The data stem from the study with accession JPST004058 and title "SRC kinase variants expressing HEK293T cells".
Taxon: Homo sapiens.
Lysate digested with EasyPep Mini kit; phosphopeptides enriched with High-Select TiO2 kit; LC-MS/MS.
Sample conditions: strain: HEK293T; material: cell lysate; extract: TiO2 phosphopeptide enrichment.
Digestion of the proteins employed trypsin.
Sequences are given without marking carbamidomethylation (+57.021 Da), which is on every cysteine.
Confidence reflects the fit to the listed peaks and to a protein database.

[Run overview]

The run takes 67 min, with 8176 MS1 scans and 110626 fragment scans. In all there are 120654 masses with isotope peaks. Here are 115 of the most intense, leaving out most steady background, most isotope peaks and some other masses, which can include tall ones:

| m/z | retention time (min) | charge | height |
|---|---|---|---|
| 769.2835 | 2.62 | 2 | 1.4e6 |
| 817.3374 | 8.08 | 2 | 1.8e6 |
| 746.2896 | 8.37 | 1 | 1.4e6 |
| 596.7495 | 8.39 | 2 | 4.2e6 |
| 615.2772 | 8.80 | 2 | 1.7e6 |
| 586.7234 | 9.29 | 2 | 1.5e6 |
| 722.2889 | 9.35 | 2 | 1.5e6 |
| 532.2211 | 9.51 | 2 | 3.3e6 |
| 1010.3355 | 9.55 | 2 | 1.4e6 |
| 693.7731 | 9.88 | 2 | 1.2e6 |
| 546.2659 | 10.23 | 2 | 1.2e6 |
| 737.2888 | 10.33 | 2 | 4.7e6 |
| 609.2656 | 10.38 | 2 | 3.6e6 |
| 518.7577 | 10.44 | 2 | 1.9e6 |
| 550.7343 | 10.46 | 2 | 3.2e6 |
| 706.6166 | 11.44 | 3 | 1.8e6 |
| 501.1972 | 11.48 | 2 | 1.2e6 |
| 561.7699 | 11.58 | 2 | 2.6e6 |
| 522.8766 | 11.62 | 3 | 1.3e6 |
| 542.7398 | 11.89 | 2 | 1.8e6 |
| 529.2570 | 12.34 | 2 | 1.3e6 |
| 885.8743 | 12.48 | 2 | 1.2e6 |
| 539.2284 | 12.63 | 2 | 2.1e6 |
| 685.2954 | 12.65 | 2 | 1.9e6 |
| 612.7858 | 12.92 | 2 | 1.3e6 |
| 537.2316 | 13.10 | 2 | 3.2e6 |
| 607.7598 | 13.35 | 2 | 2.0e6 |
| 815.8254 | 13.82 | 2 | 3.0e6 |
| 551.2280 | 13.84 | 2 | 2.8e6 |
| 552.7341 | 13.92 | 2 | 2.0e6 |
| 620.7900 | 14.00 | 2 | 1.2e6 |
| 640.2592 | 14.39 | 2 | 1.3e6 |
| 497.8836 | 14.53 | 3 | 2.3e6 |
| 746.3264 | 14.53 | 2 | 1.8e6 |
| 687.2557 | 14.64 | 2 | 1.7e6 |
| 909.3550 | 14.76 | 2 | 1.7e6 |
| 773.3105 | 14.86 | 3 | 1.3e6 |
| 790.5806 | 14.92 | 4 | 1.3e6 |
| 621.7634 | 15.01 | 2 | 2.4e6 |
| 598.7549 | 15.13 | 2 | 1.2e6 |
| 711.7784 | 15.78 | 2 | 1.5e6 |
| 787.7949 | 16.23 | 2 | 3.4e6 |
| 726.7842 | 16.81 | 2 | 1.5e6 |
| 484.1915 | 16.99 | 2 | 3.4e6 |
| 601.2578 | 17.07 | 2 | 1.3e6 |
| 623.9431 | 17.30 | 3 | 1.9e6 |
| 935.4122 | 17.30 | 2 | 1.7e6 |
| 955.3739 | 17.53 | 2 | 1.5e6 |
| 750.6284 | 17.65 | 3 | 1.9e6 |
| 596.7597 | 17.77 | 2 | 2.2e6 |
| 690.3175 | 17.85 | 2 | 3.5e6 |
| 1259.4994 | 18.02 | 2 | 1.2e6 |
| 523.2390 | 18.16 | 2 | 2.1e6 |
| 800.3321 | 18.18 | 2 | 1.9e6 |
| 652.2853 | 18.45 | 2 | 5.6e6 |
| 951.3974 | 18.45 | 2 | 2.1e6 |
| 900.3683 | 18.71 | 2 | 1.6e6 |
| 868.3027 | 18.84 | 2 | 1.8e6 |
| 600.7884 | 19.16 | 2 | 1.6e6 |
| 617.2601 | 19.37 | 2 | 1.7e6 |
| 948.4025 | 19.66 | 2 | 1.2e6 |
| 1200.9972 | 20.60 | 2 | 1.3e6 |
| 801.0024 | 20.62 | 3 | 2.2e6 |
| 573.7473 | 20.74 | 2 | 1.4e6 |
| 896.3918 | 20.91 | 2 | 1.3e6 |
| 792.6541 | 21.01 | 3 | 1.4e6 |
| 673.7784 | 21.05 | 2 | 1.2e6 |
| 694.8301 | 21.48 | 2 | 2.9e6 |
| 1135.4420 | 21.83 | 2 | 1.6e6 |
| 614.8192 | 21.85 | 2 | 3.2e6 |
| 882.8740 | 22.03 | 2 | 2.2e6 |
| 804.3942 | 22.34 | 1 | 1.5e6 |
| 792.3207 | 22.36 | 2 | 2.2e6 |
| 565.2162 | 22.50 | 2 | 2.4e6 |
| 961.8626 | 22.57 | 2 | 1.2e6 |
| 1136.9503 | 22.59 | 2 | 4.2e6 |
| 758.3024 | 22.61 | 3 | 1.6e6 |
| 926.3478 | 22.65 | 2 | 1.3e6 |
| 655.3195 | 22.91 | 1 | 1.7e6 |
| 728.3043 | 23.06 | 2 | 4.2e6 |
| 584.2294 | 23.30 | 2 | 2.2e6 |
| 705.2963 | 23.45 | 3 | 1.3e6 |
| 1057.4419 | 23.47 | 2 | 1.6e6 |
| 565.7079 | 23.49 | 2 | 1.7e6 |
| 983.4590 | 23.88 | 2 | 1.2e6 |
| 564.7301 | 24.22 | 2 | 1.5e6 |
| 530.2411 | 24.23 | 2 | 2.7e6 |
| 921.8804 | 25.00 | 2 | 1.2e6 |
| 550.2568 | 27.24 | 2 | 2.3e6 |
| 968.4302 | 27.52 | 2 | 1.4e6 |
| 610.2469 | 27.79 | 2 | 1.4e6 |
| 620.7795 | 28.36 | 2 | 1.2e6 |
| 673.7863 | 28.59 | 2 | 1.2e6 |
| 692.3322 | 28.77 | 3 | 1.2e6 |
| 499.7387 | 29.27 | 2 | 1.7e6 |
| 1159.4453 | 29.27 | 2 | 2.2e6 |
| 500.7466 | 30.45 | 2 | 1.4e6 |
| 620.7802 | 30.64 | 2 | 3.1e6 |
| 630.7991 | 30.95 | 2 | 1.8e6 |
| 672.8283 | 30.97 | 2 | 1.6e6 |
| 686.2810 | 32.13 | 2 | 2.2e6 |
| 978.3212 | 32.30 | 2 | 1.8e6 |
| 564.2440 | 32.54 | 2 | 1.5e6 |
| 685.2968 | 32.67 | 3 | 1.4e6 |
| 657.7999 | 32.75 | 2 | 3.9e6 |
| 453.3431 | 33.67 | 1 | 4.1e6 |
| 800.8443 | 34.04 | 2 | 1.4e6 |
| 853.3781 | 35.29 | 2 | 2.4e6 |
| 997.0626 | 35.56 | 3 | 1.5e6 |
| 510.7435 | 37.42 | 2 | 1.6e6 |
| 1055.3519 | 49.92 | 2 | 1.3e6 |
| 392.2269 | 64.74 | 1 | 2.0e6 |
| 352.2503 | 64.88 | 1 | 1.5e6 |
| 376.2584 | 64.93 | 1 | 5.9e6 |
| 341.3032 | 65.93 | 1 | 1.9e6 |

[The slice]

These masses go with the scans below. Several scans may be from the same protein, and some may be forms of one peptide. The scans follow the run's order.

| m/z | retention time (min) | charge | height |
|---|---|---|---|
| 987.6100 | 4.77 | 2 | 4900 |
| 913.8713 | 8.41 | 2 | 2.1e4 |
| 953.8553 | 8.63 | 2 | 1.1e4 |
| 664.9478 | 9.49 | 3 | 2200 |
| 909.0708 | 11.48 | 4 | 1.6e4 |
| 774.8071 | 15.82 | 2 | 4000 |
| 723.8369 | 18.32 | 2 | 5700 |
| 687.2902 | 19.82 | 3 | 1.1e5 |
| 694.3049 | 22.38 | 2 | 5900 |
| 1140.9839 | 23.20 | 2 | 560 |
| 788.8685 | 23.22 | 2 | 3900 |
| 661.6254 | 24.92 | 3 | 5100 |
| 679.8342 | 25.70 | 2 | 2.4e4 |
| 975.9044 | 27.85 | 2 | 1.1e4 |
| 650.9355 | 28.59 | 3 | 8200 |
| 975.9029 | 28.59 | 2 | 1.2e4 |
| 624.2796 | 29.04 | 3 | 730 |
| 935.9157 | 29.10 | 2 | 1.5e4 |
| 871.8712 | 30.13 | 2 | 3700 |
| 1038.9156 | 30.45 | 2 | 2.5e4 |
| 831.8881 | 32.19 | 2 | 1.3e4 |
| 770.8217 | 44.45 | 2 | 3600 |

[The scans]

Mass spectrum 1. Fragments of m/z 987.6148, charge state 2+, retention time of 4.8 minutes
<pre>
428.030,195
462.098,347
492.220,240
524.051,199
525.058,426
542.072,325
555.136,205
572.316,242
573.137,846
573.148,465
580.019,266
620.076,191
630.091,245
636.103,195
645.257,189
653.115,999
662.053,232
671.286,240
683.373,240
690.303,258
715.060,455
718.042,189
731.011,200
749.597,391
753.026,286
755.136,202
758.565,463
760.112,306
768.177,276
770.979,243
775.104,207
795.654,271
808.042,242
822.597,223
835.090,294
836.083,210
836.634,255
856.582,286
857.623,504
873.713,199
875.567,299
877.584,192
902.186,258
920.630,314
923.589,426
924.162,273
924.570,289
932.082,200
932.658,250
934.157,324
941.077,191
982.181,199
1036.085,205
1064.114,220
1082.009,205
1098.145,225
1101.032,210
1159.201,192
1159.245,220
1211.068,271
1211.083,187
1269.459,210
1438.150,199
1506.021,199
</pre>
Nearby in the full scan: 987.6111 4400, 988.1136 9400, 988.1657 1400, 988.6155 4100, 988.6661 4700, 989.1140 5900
Call: LVVLIGSLGARLHELKQK, 45%
Explained peaks: {"923.589": "b10"}

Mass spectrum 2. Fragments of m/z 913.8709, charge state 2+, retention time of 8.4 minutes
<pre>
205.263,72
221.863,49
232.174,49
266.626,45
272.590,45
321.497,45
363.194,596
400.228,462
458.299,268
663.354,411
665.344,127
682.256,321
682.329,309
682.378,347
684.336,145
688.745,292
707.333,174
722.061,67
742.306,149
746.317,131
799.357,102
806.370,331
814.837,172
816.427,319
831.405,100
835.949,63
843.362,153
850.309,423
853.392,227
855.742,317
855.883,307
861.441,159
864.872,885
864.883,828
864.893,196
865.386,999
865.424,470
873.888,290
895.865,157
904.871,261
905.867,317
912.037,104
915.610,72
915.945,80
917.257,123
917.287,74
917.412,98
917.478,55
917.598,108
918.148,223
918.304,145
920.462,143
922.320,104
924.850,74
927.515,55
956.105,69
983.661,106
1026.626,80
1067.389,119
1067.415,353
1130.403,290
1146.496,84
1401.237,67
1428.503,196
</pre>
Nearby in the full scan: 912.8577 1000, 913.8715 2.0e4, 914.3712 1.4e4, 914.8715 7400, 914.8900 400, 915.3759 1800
Call: KRDS(+79.97)DAGSSTPTT(+79.97)STR, 35%; or KRDS(+79.97)DAGSST(+79.97)PTTSTR, 10%; or KRDS(+79.97)DAGSSTPTTS(+79.97)TR, 5%
The site of the modification is ambiguous.
Explained peaks (top candidate): {"363.194": "y3", "400.228": "b3", "682.256": "b5", "742.306": "y6", "799.357": "b8-98", "843.362": "y7", "864.883": "precursor-98^2", "865.386": "precursor-98^2 M+1", "904.871": "precursor-18^2", "1067.415": "b10-18"}

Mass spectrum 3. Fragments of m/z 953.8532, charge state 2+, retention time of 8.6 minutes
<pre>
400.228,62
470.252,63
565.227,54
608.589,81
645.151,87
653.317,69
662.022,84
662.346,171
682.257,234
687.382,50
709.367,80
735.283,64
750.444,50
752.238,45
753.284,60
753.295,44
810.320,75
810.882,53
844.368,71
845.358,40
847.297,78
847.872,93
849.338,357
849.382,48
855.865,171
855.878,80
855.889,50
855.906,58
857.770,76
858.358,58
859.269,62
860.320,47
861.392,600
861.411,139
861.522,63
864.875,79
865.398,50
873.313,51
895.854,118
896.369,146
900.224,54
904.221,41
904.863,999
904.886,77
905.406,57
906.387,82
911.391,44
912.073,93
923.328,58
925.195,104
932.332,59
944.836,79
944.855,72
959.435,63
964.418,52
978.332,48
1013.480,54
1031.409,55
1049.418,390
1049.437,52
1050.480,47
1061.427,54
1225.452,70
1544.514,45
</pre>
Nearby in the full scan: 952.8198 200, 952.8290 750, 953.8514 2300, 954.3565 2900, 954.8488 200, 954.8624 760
Call: KRDS(+79.97)DAGSS(+79.97)T(+79.97)PTTSTR, 25%; or KRDS(+79.97)DAGS(+79.97)ST(+79.97)PTTSTR, 20%; or KRDS(+79.97)DAGS(+79.97)S(+79.97)TPTTSTR, 15%
The site of the modification is ambiguous.
Explained peaks (top candidate): {"400.228": "b3", "662.346": "y6", "682.257": "b5", "735.283": "b6-18", "753.295": "b6", "810.320": "b7", "904.863": "precursor-98^2", "944.855": "precursor-18^2", "1225.452": "y11", "1544.514": "b13"}

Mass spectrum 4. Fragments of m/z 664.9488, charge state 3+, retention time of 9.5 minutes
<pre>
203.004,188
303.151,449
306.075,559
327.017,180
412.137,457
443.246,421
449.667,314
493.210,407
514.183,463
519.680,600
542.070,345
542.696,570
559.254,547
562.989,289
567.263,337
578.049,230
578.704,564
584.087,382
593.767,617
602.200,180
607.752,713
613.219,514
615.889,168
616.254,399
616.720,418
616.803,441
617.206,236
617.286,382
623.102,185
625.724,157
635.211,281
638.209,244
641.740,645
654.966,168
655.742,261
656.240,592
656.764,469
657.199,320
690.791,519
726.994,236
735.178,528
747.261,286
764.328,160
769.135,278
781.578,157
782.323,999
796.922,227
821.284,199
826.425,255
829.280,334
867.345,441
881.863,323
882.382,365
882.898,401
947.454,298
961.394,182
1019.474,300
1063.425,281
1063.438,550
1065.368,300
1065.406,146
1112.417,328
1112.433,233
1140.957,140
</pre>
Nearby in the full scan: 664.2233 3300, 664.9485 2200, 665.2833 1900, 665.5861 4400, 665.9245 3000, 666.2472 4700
Call: TEAQGEEDDAEGQDQDKK, 90%
Explained peaks: {"567.263": "y10^2", "616.254": "b6", "782.323": "y14^2", "881.863": "y16^2", "947.454": "y8"}

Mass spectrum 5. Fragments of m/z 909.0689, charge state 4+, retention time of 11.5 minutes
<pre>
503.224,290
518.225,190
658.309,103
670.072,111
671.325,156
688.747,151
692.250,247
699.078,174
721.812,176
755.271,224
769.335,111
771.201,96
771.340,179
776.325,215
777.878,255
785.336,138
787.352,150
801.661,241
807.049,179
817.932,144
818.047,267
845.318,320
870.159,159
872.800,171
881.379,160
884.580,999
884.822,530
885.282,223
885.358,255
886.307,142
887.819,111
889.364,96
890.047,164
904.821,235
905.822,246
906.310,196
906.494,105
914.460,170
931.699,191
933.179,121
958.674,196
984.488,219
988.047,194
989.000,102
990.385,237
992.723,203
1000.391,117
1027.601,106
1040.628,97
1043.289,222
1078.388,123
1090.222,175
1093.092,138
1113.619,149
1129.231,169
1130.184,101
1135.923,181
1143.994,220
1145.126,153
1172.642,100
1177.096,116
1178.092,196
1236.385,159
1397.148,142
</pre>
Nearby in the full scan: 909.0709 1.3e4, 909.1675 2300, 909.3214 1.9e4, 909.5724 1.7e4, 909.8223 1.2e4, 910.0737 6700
Call: not identified

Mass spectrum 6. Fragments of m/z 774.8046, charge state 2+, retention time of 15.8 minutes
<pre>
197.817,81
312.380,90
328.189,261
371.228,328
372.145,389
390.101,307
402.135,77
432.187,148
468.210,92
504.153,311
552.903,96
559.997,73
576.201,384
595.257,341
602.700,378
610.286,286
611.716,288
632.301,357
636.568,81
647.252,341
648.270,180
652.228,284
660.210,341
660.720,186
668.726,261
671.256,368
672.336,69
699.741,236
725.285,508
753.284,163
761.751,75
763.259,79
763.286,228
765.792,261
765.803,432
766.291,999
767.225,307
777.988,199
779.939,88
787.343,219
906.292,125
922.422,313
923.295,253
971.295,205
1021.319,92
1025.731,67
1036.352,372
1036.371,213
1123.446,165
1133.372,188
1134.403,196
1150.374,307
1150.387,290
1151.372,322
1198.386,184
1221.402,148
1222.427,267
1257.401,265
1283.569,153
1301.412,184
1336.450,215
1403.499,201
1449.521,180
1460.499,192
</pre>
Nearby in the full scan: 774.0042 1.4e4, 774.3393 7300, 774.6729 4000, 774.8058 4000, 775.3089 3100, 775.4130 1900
Call: VLDANNCDY(+79.97)EQK, 99%
Explained peaks: {"328.189": "b3", "504.153": "int(NNCD)", "602.700": "y9-17^2", "610.286": "b6-17", "647.252": "y4", "660.210": "y10-17^2", "668.726": "y10^2", "725.285": "y11^2", "765.803": "precursor-18^2", "766.291": "precursor-17^2", "787.343": "b7", "1036.352": "y7", "1133.372": "y8-17", "1150.387": "y8", "1221.402": "y9", "1257.401": "b10-17", "1336.450": "y10", "1449.521": "y11"}

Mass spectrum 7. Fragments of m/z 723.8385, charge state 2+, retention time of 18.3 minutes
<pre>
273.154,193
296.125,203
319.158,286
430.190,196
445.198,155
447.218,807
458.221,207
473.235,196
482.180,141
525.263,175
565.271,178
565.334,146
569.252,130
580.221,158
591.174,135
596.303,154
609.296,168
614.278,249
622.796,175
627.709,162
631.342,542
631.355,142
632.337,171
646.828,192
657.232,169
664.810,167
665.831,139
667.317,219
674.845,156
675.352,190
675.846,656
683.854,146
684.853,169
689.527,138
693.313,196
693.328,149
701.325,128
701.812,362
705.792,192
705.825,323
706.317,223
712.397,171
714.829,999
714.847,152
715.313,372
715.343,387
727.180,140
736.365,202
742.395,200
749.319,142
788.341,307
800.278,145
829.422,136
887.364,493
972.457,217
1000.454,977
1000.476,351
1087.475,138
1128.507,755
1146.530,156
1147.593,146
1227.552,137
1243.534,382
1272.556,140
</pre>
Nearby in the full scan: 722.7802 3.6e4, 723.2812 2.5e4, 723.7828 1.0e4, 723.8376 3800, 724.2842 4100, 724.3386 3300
Call: TTDRY(+79.97)VALQN(+0.98)GK, 35%
Explained peaks: {"319.158": "y3", "430.190": "y4-17", "447.218": "y4", "565.271": "y9^2", "614.278": "y10-17^2", "631.342": "y6", "674.845": "precursor-98^2", "675.352": "precursor-98^2 M+1", "714.829": "precursor-18^2", "715.313": "precursor-17^2", "887.364": "b7", "972.457": "a8", "1000.454": "b8", "1128.507": "b9", "1227.552": "y10-17", "1243.534": "b10"}

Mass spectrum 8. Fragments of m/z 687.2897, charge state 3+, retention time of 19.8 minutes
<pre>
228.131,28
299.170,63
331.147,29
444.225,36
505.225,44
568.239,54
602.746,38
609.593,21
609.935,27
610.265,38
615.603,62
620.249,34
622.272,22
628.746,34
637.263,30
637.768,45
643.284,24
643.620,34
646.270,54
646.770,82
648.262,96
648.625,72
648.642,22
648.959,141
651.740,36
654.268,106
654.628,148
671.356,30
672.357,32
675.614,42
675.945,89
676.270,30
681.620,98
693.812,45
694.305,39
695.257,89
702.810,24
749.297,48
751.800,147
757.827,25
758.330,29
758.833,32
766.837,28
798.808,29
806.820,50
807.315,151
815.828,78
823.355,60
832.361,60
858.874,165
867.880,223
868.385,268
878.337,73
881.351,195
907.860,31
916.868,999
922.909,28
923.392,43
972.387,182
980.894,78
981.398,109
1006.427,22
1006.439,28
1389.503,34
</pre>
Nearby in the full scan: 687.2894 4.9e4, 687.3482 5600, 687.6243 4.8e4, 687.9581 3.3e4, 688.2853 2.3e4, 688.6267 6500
Call: VQAMQISS(+79.97)EKEEDDNEK, 95%
Explained peaks: {"228.131": "b2", "299.170": "b3", "444.225": "int(AMQI)", "505.225": "y4", "568.239": "y9^2", "602.746": "y10-98^2", "620.249": "y5", "646.270": "y11-98^2", "646.770": "y11-98^2 M+1", "651.740": "y10^2", "654.268": "y16^3", "654.628": "precursor-98^3", "671.356": "b6", "681.620": "precursor-17^3", "695.257": "y11^2", "702.810": "y12-98^2", "749.297": "y6", "751.800": "y12^2", "766.837": "y13-98^2", "806.820": "y13-18^2", "807.315": "y13-17^2", "815.828": "y13^2", "832.361": "y14-98^2", "867.880": "y15-98^2", "868.385": "y15-98^2 M+1", "878.337": "y7", "881.351": "y14^2", "907.860": "y15-18^2", "916.868": "y15^2", "972.387": "y16-17^2", "980.894": "y16^2", "981.398": "y16^2 M+1", "1006.427": "y8", "1389.503": "y11"}

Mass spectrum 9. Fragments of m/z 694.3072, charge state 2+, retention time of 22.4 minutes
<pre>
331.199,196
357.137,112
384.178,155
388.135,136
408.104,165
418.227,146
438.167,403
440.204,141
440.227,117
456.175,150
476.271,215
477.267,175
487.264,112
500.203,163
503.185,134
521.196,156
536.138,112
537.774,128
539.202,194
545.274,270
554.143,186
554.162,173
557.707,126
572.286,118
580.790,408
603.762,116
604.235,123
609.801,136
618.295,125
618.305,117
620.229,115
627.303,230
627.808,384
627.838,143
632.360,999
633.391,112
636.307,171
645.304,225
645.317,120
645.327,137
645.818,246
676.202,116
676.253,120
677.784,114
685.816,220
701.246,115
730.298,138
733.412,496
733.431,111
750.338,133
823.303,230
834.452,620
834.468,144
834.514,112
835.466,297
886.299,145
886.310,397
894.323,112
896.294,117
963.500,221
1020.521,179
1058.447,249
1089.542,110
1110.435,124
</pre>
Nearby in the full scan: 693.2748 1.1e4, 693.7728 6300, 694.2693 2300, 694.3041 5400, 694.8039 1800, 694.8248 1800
Call: EAS(+79.97)GETTGVDITK, 99%
Explained peaks: {"456.175": "b5-98", "476.271": "y4", "536.138": "b5-18", "545.274": "y11-98^2", "554.143": "b5", "580.790": "y12-98^2", "632.360": "y6", "645.317": "precursor-98^2", "733.412": "y7", "834.452": "y8", "894.323": "b9-18", "963.500": "y9", "1020.521": "y10", "1089.542": "y11-98"}

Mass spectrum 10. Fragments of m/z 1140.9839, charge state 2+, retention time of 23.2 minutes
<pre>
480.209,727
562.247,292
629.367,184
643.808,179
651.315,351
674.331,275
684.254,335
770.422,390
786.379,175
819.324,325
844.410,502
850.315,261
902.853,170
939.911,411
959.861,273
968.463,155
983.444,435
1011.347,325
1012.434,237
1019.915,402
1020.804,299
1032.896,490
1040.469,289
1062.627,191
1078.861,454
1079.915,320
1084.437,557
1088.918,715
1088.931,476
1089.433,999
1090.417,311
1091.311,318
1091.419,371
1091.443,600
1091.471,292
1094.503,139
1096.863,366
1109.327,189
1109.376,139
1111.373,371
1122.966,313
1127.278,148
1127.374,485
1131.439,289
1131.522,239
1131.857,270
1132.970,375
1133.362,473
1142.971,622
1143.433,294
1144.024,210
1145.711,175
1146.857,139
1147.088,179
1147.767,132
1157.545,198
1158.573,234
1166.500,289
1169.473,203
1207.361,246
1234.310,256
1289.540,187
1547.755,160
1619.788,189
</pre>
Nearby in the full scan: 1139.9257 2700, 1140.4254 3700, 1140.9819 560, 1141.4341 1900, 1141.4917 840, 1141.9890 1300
Call: unidentified

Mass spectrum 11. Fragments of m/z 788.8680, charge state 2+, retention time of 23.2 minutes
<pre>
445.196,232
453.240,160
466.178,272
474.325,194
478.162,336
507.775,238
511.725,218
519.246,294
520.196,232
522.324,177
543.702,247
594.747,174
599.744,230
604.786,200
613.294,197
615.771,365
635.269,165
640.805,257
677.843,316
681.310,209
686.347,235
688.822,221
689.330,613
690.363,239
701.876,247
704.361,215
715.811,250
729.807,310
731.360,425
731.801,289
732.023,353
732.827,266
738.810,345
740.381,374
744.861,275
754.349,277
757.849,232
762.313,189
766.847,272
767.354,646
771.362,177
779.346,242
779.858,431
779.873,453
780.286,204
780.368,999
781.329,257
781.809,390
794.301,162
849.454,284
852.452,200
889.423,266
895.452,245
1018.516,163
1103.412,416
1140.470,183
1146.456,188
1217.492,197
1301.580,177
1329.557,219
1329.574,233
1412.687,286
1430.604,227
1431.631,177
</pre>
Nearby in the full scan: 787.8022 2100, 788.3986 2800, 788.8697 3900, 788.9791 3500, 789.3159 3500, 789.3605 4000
Call: AEGTTY(+79.97)RDELLTK, 65%; or AEGT(+79.97)TYRDELLTK, 20%; or AEGTT(+79.97)YRDELLTK, 5%
The site of the modification is ambiguous.
Explained peaks (top candidate): {"474.325": "y4", "543.702": "b9-17^2", "599.744": "b10-18^2", "688.822": "y11^2", "715.811": "b12^2", "779.858": "precursor-18^2", "780.368": "precursor-17^2", "1103.412": "b9", "1301.580": "a11", "1329.574": "b11", "1430.604": "b12"}

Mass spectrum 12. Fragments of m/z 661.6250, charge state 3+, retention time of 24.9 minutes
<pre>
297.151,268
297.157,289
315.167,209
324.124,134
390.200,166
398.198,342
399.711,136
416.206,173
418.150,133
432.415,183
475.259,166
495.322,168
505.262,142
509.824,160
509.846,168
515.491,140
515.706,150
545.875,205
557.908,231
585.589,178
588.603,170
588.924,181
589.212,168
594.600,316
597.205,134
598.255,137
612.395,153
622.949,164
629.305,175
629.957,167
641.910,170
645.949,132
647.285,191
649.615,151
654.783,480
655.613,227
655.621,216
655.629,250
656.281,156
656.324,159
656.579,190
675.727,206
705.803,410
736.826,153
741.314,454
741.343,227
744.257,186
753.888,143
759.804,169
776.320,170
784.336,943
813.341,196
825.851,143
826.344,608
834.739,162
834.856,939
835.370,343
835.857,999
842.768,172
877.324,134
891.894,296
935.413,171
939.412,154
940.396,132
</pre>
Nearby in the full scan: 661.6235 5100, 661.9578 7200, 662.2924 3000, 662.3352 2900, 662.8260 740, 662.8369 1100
Call: NSITSATDEQPHIGNY(+79.97)R, 90%
Explained peaks: {"297.157": "b3-18", "315.167": "b3", "398.198": "b4-18", "416.206": "b4", "418.150": "y2", "589.212": "y4", "594.600": "y15^3", "654.783": "y10^2", "655.621": "precursor-18^3", "784.336": "y13^2", "825.851": "y14-18^2", "826.344": "y14-17^2", "834.856": "y14^2"}

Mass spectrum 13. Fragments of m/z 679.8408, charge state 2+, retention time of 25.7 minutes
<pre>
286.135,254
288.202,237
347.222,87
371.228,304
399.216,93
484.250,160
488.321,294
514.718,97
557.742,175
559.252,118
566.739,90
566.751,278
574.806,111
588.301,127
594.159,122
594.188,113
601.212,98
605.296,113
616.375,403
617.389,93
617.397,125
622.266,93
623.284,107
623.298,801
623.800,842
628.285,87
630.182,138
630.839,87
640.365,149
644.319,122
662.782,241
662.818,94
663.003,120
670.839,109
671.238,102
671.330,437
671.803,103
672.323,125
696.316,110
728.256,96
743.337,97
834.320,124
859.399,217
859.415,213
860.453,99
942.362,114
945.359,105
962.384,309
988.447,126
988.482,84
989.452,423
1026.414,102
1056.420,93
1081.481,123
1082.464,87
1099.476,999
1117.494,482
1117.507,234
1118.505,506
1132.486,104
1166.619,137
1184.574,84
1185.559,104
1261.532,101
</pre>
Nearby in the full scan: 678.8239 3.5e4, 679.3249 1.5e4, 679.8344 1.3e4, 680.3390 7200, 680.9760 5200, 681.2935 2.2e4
Call: LKEEY(+79.97)QSLIR, 99%
Explained peaks: {"288.202": "y2", "371.228": "b3", "488.321": "y4", "559.252": "y8^2", "616.375": "y5", "623.298": "y9^2", "623.800": "y9^2 M+1", "630.182": "int(EEY(+79.97)Q)", "630.839": "precursor-98^2", "670.839": "precursor-18^2", "671.330": "precursor-17^2", "859.415": "y6", "988.447": "y7", "1099.476": "y8-18", "1117.494": "y8", "1118.505": "y8 M+1", "1184.574": "b9"}

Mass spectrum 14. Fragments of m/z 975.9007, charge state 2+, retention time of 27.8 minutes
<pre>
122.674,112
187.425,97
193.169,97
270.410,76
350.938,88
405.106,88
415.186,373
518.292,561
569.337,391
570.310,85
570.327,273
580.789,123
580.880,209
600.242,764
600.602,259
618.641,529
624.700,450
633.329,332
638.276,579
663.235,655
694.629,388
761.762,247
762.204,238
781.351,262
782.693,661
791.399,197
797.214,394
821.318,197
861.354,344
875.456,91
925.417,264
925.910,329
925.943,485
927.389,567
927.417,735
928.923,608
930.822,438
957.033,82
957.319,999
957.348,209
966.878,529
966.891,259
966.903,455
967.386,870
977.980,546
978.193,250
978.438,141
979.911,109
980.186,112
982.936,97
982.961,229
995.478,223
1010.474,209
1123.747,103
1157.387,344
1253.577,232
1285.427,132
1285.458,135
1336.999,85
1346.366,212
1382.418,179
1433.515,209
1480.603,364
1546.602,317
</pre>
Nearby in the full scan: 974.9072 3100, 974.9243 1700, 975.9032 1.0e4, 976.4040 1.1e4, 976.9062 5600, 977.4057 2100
Call: KVY(+79.97)ENY(+79.97)PTYDLTER, 90%
Explained peaks: {"518.292": "y4", "600.242": "b4", "633.329": "y5", "957.319": "b6", "966.891": "precursor-18^2", "967.386": "precursor-17^2", "1433.515": "b10", "1480.603": "y11", "1546.602": "b11"}

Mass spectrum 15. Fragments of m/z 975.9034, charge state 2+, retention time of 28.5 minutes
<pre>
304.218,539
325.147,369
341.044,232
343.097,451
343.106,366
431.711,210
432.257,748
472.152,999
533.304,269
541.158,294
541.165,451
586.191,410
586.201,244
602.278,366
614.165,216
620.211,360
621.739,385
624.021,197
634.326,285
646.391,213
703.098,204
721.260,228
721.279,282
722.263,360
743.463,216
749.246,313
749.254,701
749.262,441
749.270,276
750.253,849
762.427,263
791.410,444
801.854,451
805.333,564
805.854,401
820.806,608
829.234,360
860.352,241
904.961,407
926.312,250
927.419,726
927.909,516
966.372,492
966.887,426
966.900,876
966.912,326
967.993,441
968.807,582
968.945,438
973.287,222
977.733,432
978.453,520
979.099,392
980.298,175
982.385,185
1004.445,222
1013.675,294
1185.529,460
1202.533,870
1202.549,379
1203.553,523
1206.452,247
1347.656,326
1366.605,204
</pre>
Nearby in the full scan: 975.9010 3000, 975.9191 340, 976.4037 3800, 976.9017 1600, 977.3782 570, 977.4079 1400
Call: VY(+79.97)ENYPTY(+79.97)DLTERK, 98%
Explained peaks: {"343.106": "b2", "432.257": "y3", "472.152": "b3", "533.304": "y4", "586.191": "b4", "646.391": "y5", "721.260": "a5", "749.254": "b5", "966.900": "precursor-18^2", "1004.445": "y7", "1185.529": "y9-17", "1202.549": "y9", "1203.553": "y9 M+1"}

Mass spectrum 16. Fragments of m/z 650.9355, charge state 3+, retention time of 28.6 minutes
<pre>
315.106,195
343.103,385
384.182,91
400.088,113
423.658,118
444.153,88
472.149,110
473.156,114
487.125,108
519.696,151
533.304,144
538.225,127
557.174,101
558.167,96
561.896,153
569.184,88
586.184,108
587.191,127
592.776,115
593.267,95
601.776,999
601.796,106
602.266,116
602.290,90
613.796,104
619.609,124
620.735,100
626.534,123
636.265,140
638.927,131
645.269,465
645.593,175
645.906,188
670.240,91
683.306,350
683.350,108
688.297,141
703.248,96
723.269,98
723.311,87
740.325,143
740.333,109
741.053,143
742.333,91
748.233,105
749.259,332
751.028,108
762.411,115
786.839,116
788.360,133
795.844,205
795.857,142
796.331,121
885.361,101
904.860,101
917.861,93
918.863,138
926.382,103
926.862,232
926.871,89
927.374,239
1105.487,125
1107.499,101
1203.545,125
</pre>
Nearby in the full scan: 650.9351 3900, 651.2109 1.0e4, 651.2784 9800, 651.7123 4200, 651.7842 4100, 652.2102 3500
The same neutral mass as scan 15, in a different charge state and at about the same time. Shared peaks include scan 15's b2, b3, b4, b5 and y4.
Call: VY(+79.97)ENYPTY(+79.97)DLTERK, 99%
Explained peaks: {"315.106": "a2", "343.103": "b2", "444.153": "a3", "472.149": "b3", "487.125": "int(Y(+79.97)EN)", "533.304": "y4", "586.184": "b4", "592.776": "y9-18^2", "593.267": "y9-17^2", "601.776": "y9^2", "645.269": "precursor-17^3", "683.306": "y10^2", "740.333": "y11^2", "749.259": "b5", "795.844": "y12-18^2", "796.331": "y12-17^2", "917.861": "y13-17^2", "926.382": "y13^2", "1105.487": "y8"}

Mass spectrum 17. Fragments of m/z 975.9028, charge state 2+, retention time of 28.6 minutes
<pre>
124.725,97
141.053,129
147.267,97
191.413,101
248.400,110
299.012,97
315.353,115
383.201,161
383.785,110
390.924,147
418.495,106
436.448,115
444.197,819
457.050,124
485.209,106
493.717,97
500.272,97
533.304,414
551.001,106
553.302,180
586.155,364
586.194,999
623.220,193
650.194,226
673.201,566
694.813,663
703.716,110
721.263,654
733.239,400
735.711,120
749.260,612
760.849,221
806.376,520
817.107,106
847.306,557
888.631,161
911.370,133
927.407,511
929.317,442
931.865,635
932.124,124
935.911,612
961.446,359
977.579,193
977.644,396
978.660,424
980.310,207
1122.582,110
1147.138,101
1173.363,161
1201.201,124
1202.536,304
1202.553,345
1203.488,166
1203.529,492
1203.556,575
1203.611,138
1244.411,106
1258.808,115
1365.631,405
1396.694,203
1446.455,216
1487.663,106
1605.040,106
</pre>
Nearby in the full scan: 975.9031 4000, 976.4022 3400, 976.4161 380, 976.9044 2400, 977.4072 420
Same precursor as scan 15 and at about the same time. Recurring here: scan 15's b4, b5, y4 and y9.
Call: VY(+79.97)ENYPTY(+79.97)DLTERK, 60%
Explained peaks: {"533.304": "y4", "586.194": "b4", "721.263": "a5", "749.260": "b5", "1173.363": "b8-17", "1202.553": "y9"}

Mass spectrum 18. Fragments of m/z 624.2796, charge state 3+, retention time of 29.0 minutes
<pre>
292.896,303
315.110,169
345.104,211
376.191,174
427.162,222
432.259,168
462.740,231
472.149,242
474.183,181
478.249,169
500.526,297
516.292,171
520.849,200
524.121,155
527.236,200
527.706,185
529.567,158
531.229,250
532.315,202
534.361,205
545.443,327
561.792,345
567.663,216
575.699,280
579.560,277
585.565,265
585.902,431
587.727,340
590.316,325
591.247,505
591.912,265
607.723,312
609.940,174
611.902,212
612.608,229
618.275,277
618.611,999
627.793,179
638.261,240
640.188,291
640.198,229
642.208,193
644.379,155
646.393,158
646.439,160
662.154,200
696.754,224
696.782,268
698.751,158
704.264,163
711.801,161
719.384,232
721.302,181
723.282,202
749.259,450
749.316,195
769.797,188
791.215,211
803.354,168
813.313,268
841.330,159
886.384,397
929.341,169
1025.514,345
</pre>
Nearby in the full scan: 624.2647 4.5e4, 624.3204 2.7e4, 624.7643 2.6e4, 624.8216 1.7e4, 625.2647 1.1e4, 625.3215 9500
Compared with scan 16, the neutral mass is about 79.97 Da lighter. Recurring here: that scan's b3 and b5. Moved by the same mass, divided by the ion's charge: that scan's y8 to 1025.514, y9^2 to 561.792, y13^2 to 886.384.
Call: VY(+79.97)ENYPTYDLTERK, 60%; or VYENY(+79.97)PTYDLTERK, 40%
The site of the modification is ambiguous.
Explained peaks (top candidate): {"315.110": "a2", "432.259": "y3", "462.740": "y7^2", "472.149": "b3", "561.792": "y9^2", "618.275": "precursor-18^3", "618.611": "precursor-17^3", "646.393": "y5", "749.259": "b5", "886.384": "y13^2", "929.341": "b7-18", "1025.514": "y8"}

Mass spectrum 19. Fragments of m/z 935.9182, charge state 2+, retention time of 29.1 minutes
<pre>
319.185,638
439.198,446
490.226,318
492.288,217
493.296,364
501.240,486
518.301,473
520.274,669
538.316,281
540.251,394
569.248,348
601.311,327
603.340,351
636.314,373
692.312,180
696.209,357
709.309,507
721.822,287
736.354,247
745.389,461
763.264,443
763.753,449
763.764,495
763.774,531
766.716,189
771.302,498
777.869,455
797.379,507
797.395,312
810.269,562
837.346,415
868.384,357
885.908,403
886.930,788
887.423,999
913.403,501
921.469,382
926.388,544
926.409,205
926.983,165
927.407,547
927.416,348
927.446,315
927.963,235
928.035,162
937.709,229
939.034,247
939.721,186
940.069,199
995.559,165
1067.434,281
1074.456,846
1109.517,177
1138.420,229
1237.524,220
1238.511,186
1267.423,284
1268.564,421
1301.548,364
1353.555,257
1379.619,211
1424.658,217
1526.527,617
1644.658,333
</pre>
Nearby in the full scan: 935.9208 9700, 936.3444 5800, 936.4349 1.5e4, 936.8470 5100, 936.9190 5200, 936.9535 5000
Compared with scan 14, this peptide measures about 79.97 Da lighter. Shared peaks include scan 14's y4. Moved by the same mass: scan 14's b4 to 520.274, b10 to 1353.555.
Call: KVYENYPTY(+79.97)DLTER, 90%
Explained peaks: {"492.288": "a4", "518.301": "y4", "520.274": "b4", "797.379": "b6", "886.930": "precursor-98^2", "887.423": "precursor-98^2 M+1", "927.407": "precursor-17^2", "1074.456": "y8", "1237.524": "y9", "1238.511": "b9", "1353.555": "b10"}

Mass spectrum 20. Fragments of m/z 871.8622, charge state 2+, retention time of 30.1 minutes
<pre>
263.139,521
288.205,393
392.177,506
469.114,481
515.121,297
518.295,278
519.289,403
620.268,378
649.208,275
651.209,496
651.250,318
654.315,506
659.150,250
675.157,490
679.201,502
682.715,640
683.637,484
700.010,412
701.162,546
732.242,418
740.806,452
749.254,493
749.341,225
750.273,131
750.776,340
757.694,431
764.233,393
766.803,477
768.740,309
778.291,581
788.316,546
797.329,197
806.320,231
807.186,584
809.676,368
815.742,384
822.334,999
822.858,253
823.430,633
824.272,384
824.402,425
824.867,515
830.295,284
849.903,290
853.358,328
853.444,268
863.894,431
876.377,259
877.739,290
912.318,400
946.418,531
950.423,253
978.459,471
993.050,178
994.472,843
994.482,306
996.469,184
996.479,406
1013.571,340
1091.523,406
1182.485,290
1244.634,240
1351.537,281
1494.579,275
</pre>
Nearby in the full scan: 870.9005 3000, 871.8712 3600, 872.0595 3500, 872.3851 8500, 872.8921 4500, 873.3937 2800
Call: VYENY(+79.97)PTYDLTER, 90%
Explained peaks: {"263.139": "b2", "392.177": "b3", "518.295": "y4", "740.806": "y11^2", "749.254": "b5", "822.334": "y12^2", "994.482": "y8", "1351.537": "y10"}

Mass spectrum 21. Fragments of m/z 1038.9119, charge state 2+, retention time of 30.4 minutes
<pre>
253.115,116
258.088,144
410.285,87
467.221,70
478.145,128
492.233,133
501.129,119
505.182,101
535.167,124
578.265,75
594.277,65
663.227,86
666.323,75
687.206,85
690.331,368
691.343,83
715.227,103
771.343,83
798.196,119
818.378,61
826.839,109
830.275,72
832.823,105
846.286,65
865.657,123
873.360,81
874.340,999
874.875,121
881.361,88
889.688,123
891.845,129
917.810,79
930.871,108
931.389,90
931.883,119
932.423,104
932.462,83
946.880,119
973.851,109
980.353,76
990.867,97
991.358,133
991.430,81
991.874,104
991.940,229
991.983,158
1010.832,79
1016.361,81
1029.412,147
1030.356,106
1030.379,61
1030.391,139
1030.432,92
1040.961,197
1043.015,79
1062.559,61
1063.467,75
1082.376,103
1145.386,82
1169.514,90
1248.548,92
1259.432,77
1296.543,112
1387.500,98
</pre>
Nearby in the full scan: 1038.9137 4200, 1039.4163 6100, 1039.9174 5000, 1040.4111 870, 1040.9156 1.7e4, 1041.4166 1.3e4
Call: SEIPCY(+79.97)WENQPTGCQK, 99%
Explained peaks: {"492.233": "y4", "690.331": "y6", "818.378": "y7", "830.275": "b6", "874.340": "y13^2", "930.871": "y14^2", "932.423": "y8", "1016.361": "b7", "1030.391": "precursor-17^2", "1145.386": "b8", "1259.432": "b9", "1387.500": "b10"}

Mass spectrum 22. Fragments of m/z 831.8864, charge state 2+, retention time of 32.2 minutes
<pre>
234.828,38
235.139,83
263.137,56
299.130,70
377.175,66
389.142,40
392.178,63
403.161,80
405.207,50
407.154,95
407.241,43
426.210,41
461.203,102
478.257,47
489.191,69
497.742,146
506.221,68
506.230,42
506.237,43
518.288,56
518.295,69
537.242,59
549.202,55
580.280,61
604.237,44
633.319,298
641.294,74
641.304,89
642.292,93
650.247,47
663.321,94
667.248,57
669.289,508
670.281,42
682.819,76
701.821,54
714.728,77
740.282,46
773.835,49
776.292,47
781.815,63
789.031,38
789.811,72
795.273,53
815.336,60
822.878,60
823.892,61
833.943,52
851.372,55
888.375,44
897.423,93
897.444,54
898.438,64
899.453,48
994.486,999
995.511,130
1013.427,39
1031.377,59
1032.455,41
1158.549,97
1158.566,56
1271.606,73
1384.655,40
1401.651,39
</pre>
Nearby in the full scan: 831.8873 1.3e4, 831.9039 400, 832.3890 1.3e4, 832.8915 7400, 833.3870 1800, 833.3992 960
Relative to scan 20, this peptide measures about 79.95 Da lighter. Recurring here: that scan's b2, b3, y4 and y8. Moved by the same mass: scan 20's b5 to 669.289, y10 to 1271.606.
Call: VYENYPTYDLTER, 99%
Explained peaks: {"263.137": "b2", "389.142": "int(YEN-18)", "392.178": "b3", "405.207": "y3", "407.154": "int(YEN)", "489.191": "b4-17", "497.742": "y8^2", "506.221": "b4", "518.295": "y4", "633.319": "y5", "641.294": "a5", "669.289": "b5", "773.835": "y12-17^2", "822.878": "precursor-18^2", "897.423": "y7", "994.486": "y8", "1013.427": "b8-17", "1271.606": "y10"}

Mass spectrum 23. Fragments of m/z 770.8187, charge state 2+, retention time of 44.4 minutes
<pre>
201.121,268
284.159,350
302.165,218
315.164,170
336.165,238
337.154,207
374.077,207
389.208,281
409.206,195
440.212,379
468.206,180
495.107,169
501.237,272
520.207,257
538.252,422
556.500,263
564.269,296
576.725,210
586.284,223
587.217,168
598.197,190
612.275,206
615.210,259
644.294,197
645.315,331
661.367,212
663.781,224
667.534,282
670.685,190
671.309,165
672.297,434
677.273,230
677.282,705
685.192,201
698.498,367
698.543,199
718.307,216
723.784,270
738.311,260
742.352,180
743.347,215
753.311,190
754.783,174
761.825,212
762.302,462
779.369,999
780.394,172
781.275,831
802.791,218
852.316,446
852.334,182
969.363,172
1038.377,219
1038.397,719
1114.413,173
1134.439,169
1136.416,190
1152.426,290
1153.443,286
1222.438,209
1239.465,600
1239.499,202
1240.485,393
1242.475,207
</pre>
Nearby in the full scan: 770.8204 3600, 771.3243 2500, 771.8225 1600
Call: STLSNWAY(+79.97)EFDK, 99%
Explained peaks: {"284.159": "b3-18", "302.165": "b3", "315.164": "int(LSN)", "389.208": "b4", "409.206": "y3", "538.252": "y4", "576.725": "y8^2", "671.309": "b6-18", "672.297": "b6-17", "718.307": "y11-18^2", "742.352": "b7-18", "743.347": "b7-17", "761.825": "precursor-18^2", "762.302": "precursor-17^2", "781.275": "y5", "852.316": "y6", "1038.397": "y7", "1114.413": "b9-18", "1134.439": "y8-18", "1152.426": "y8", "1222.438": "y9-17", "1239.465": "y9"}

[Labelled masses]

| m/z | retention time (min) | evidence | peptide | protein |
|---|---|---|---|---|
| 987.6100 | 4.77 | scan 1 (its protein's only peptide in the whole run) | LVVLIGSLGARLHELKQK (only a guess) | MPP3, if the peptide is right (rests on one peptide) |
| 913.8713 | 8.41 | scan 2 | KRDS(+79.97)DAGSSTPTT(+79.97)STR (only a guess) | SMARCA4, if the peptide is right |
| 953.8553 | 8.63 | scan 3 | KRDS(+79.97)DAGSS(+79.97)T(+79.97)PTTSTR (only a guess) | SMARCA4, if the peptide is right |
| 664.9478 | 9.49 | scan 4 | TEAQGEEDDAEGQDQDKK | AP3D1 (or a close relative) |
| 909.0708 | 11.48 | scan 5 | unknown | - |
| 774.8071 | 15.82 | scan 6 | VLDANNCDY(+79.97)EQK | MARK1 |
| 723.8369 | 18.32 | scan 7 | TTDRY(+79.97)VALQN(+0.98)GK (only a guess) | MARK1, if the peptide is right |
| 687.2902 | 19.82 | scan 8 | VQAMQISS(+79.97)EKEEDDNEK | CDV3 |
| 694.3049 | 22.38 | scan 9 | EAS(+79.97)GETTGVDITK | ZC3H11A |
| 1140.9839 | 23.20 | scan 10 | unknown | - |
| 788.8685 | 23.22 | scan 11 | AEGTTY(+79.97)RDELLTK (site uncertain) | AP3D1 (or a close relative) |
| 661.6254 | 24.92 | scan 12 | NSITSATDEQPHIGNY(+79.97)R | MARK1 |
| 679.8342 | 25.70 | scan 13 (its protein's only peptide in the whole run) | LKEEY(+79.97)QSLIR | UFC1 (rests on one peptide) |
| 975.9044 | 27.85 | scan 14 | KVY(+79.97)ENY(+79.97)PTYDLTER | DEK |
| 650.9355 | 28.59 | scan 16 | VY(+79.97)ENYPTY(+79.97)DLTERK | DEK |
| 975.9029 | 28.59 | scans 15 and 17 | VY(+79.97)ENYPTY(+79.97)DLTERK | DEK |
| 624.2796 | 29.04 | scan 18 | VY(+79.97)ENYPTYDLTERK (site uncertain) | DEK |
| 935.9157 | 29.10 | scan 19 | KVYENYPTY(+79.97)DLTER | DEK |
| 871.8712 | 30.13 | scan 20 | VYENY(+79.97)PTYDLTER | DEK |
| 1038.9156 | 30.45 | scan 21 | SEIPCY(+79.97)WENQPTGCQK | ZC3H11A (or a close relative) |
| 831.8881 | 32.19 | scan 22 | VYENYPTYDLTER | DEK |
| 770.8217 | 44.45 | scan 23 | STLSNWAY(+79.97)EFDK | SMARCA4 |

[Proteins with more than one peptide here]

- Scans 4 and 11: 2 peptides of Isoform 2 of AP-3 complex subunit delta-1 (AP3D1, O14617-2). These scans cover residues 296-308 and 810-827 of its 1112 residues. Each could also come from a close relative.
- Scans 6 and 12: 2 peptides of Serine/threonine-protein kinase MARK1 (MARK1, Q9P0L2). These scans cover residues 45-61 and 724-735 of its 795 residues. Scan 7 may belong here too.
- Scans 9 and 21: 2 peptides of Zinc finger CCCH domain-containing protein 11A (ZC3H11A, O75152). These scans cover residues 62-77 and 541-553 of its 810 residues. 1 of the peptides could also come from a close relative.
- Scans 14, 15, 16, 18, 19, 20 and 22: 3 peptides of Protein DEK (DEK, P35659). These scans cover residues 349-363 of its 375 residues. Scan 17 may belong here too.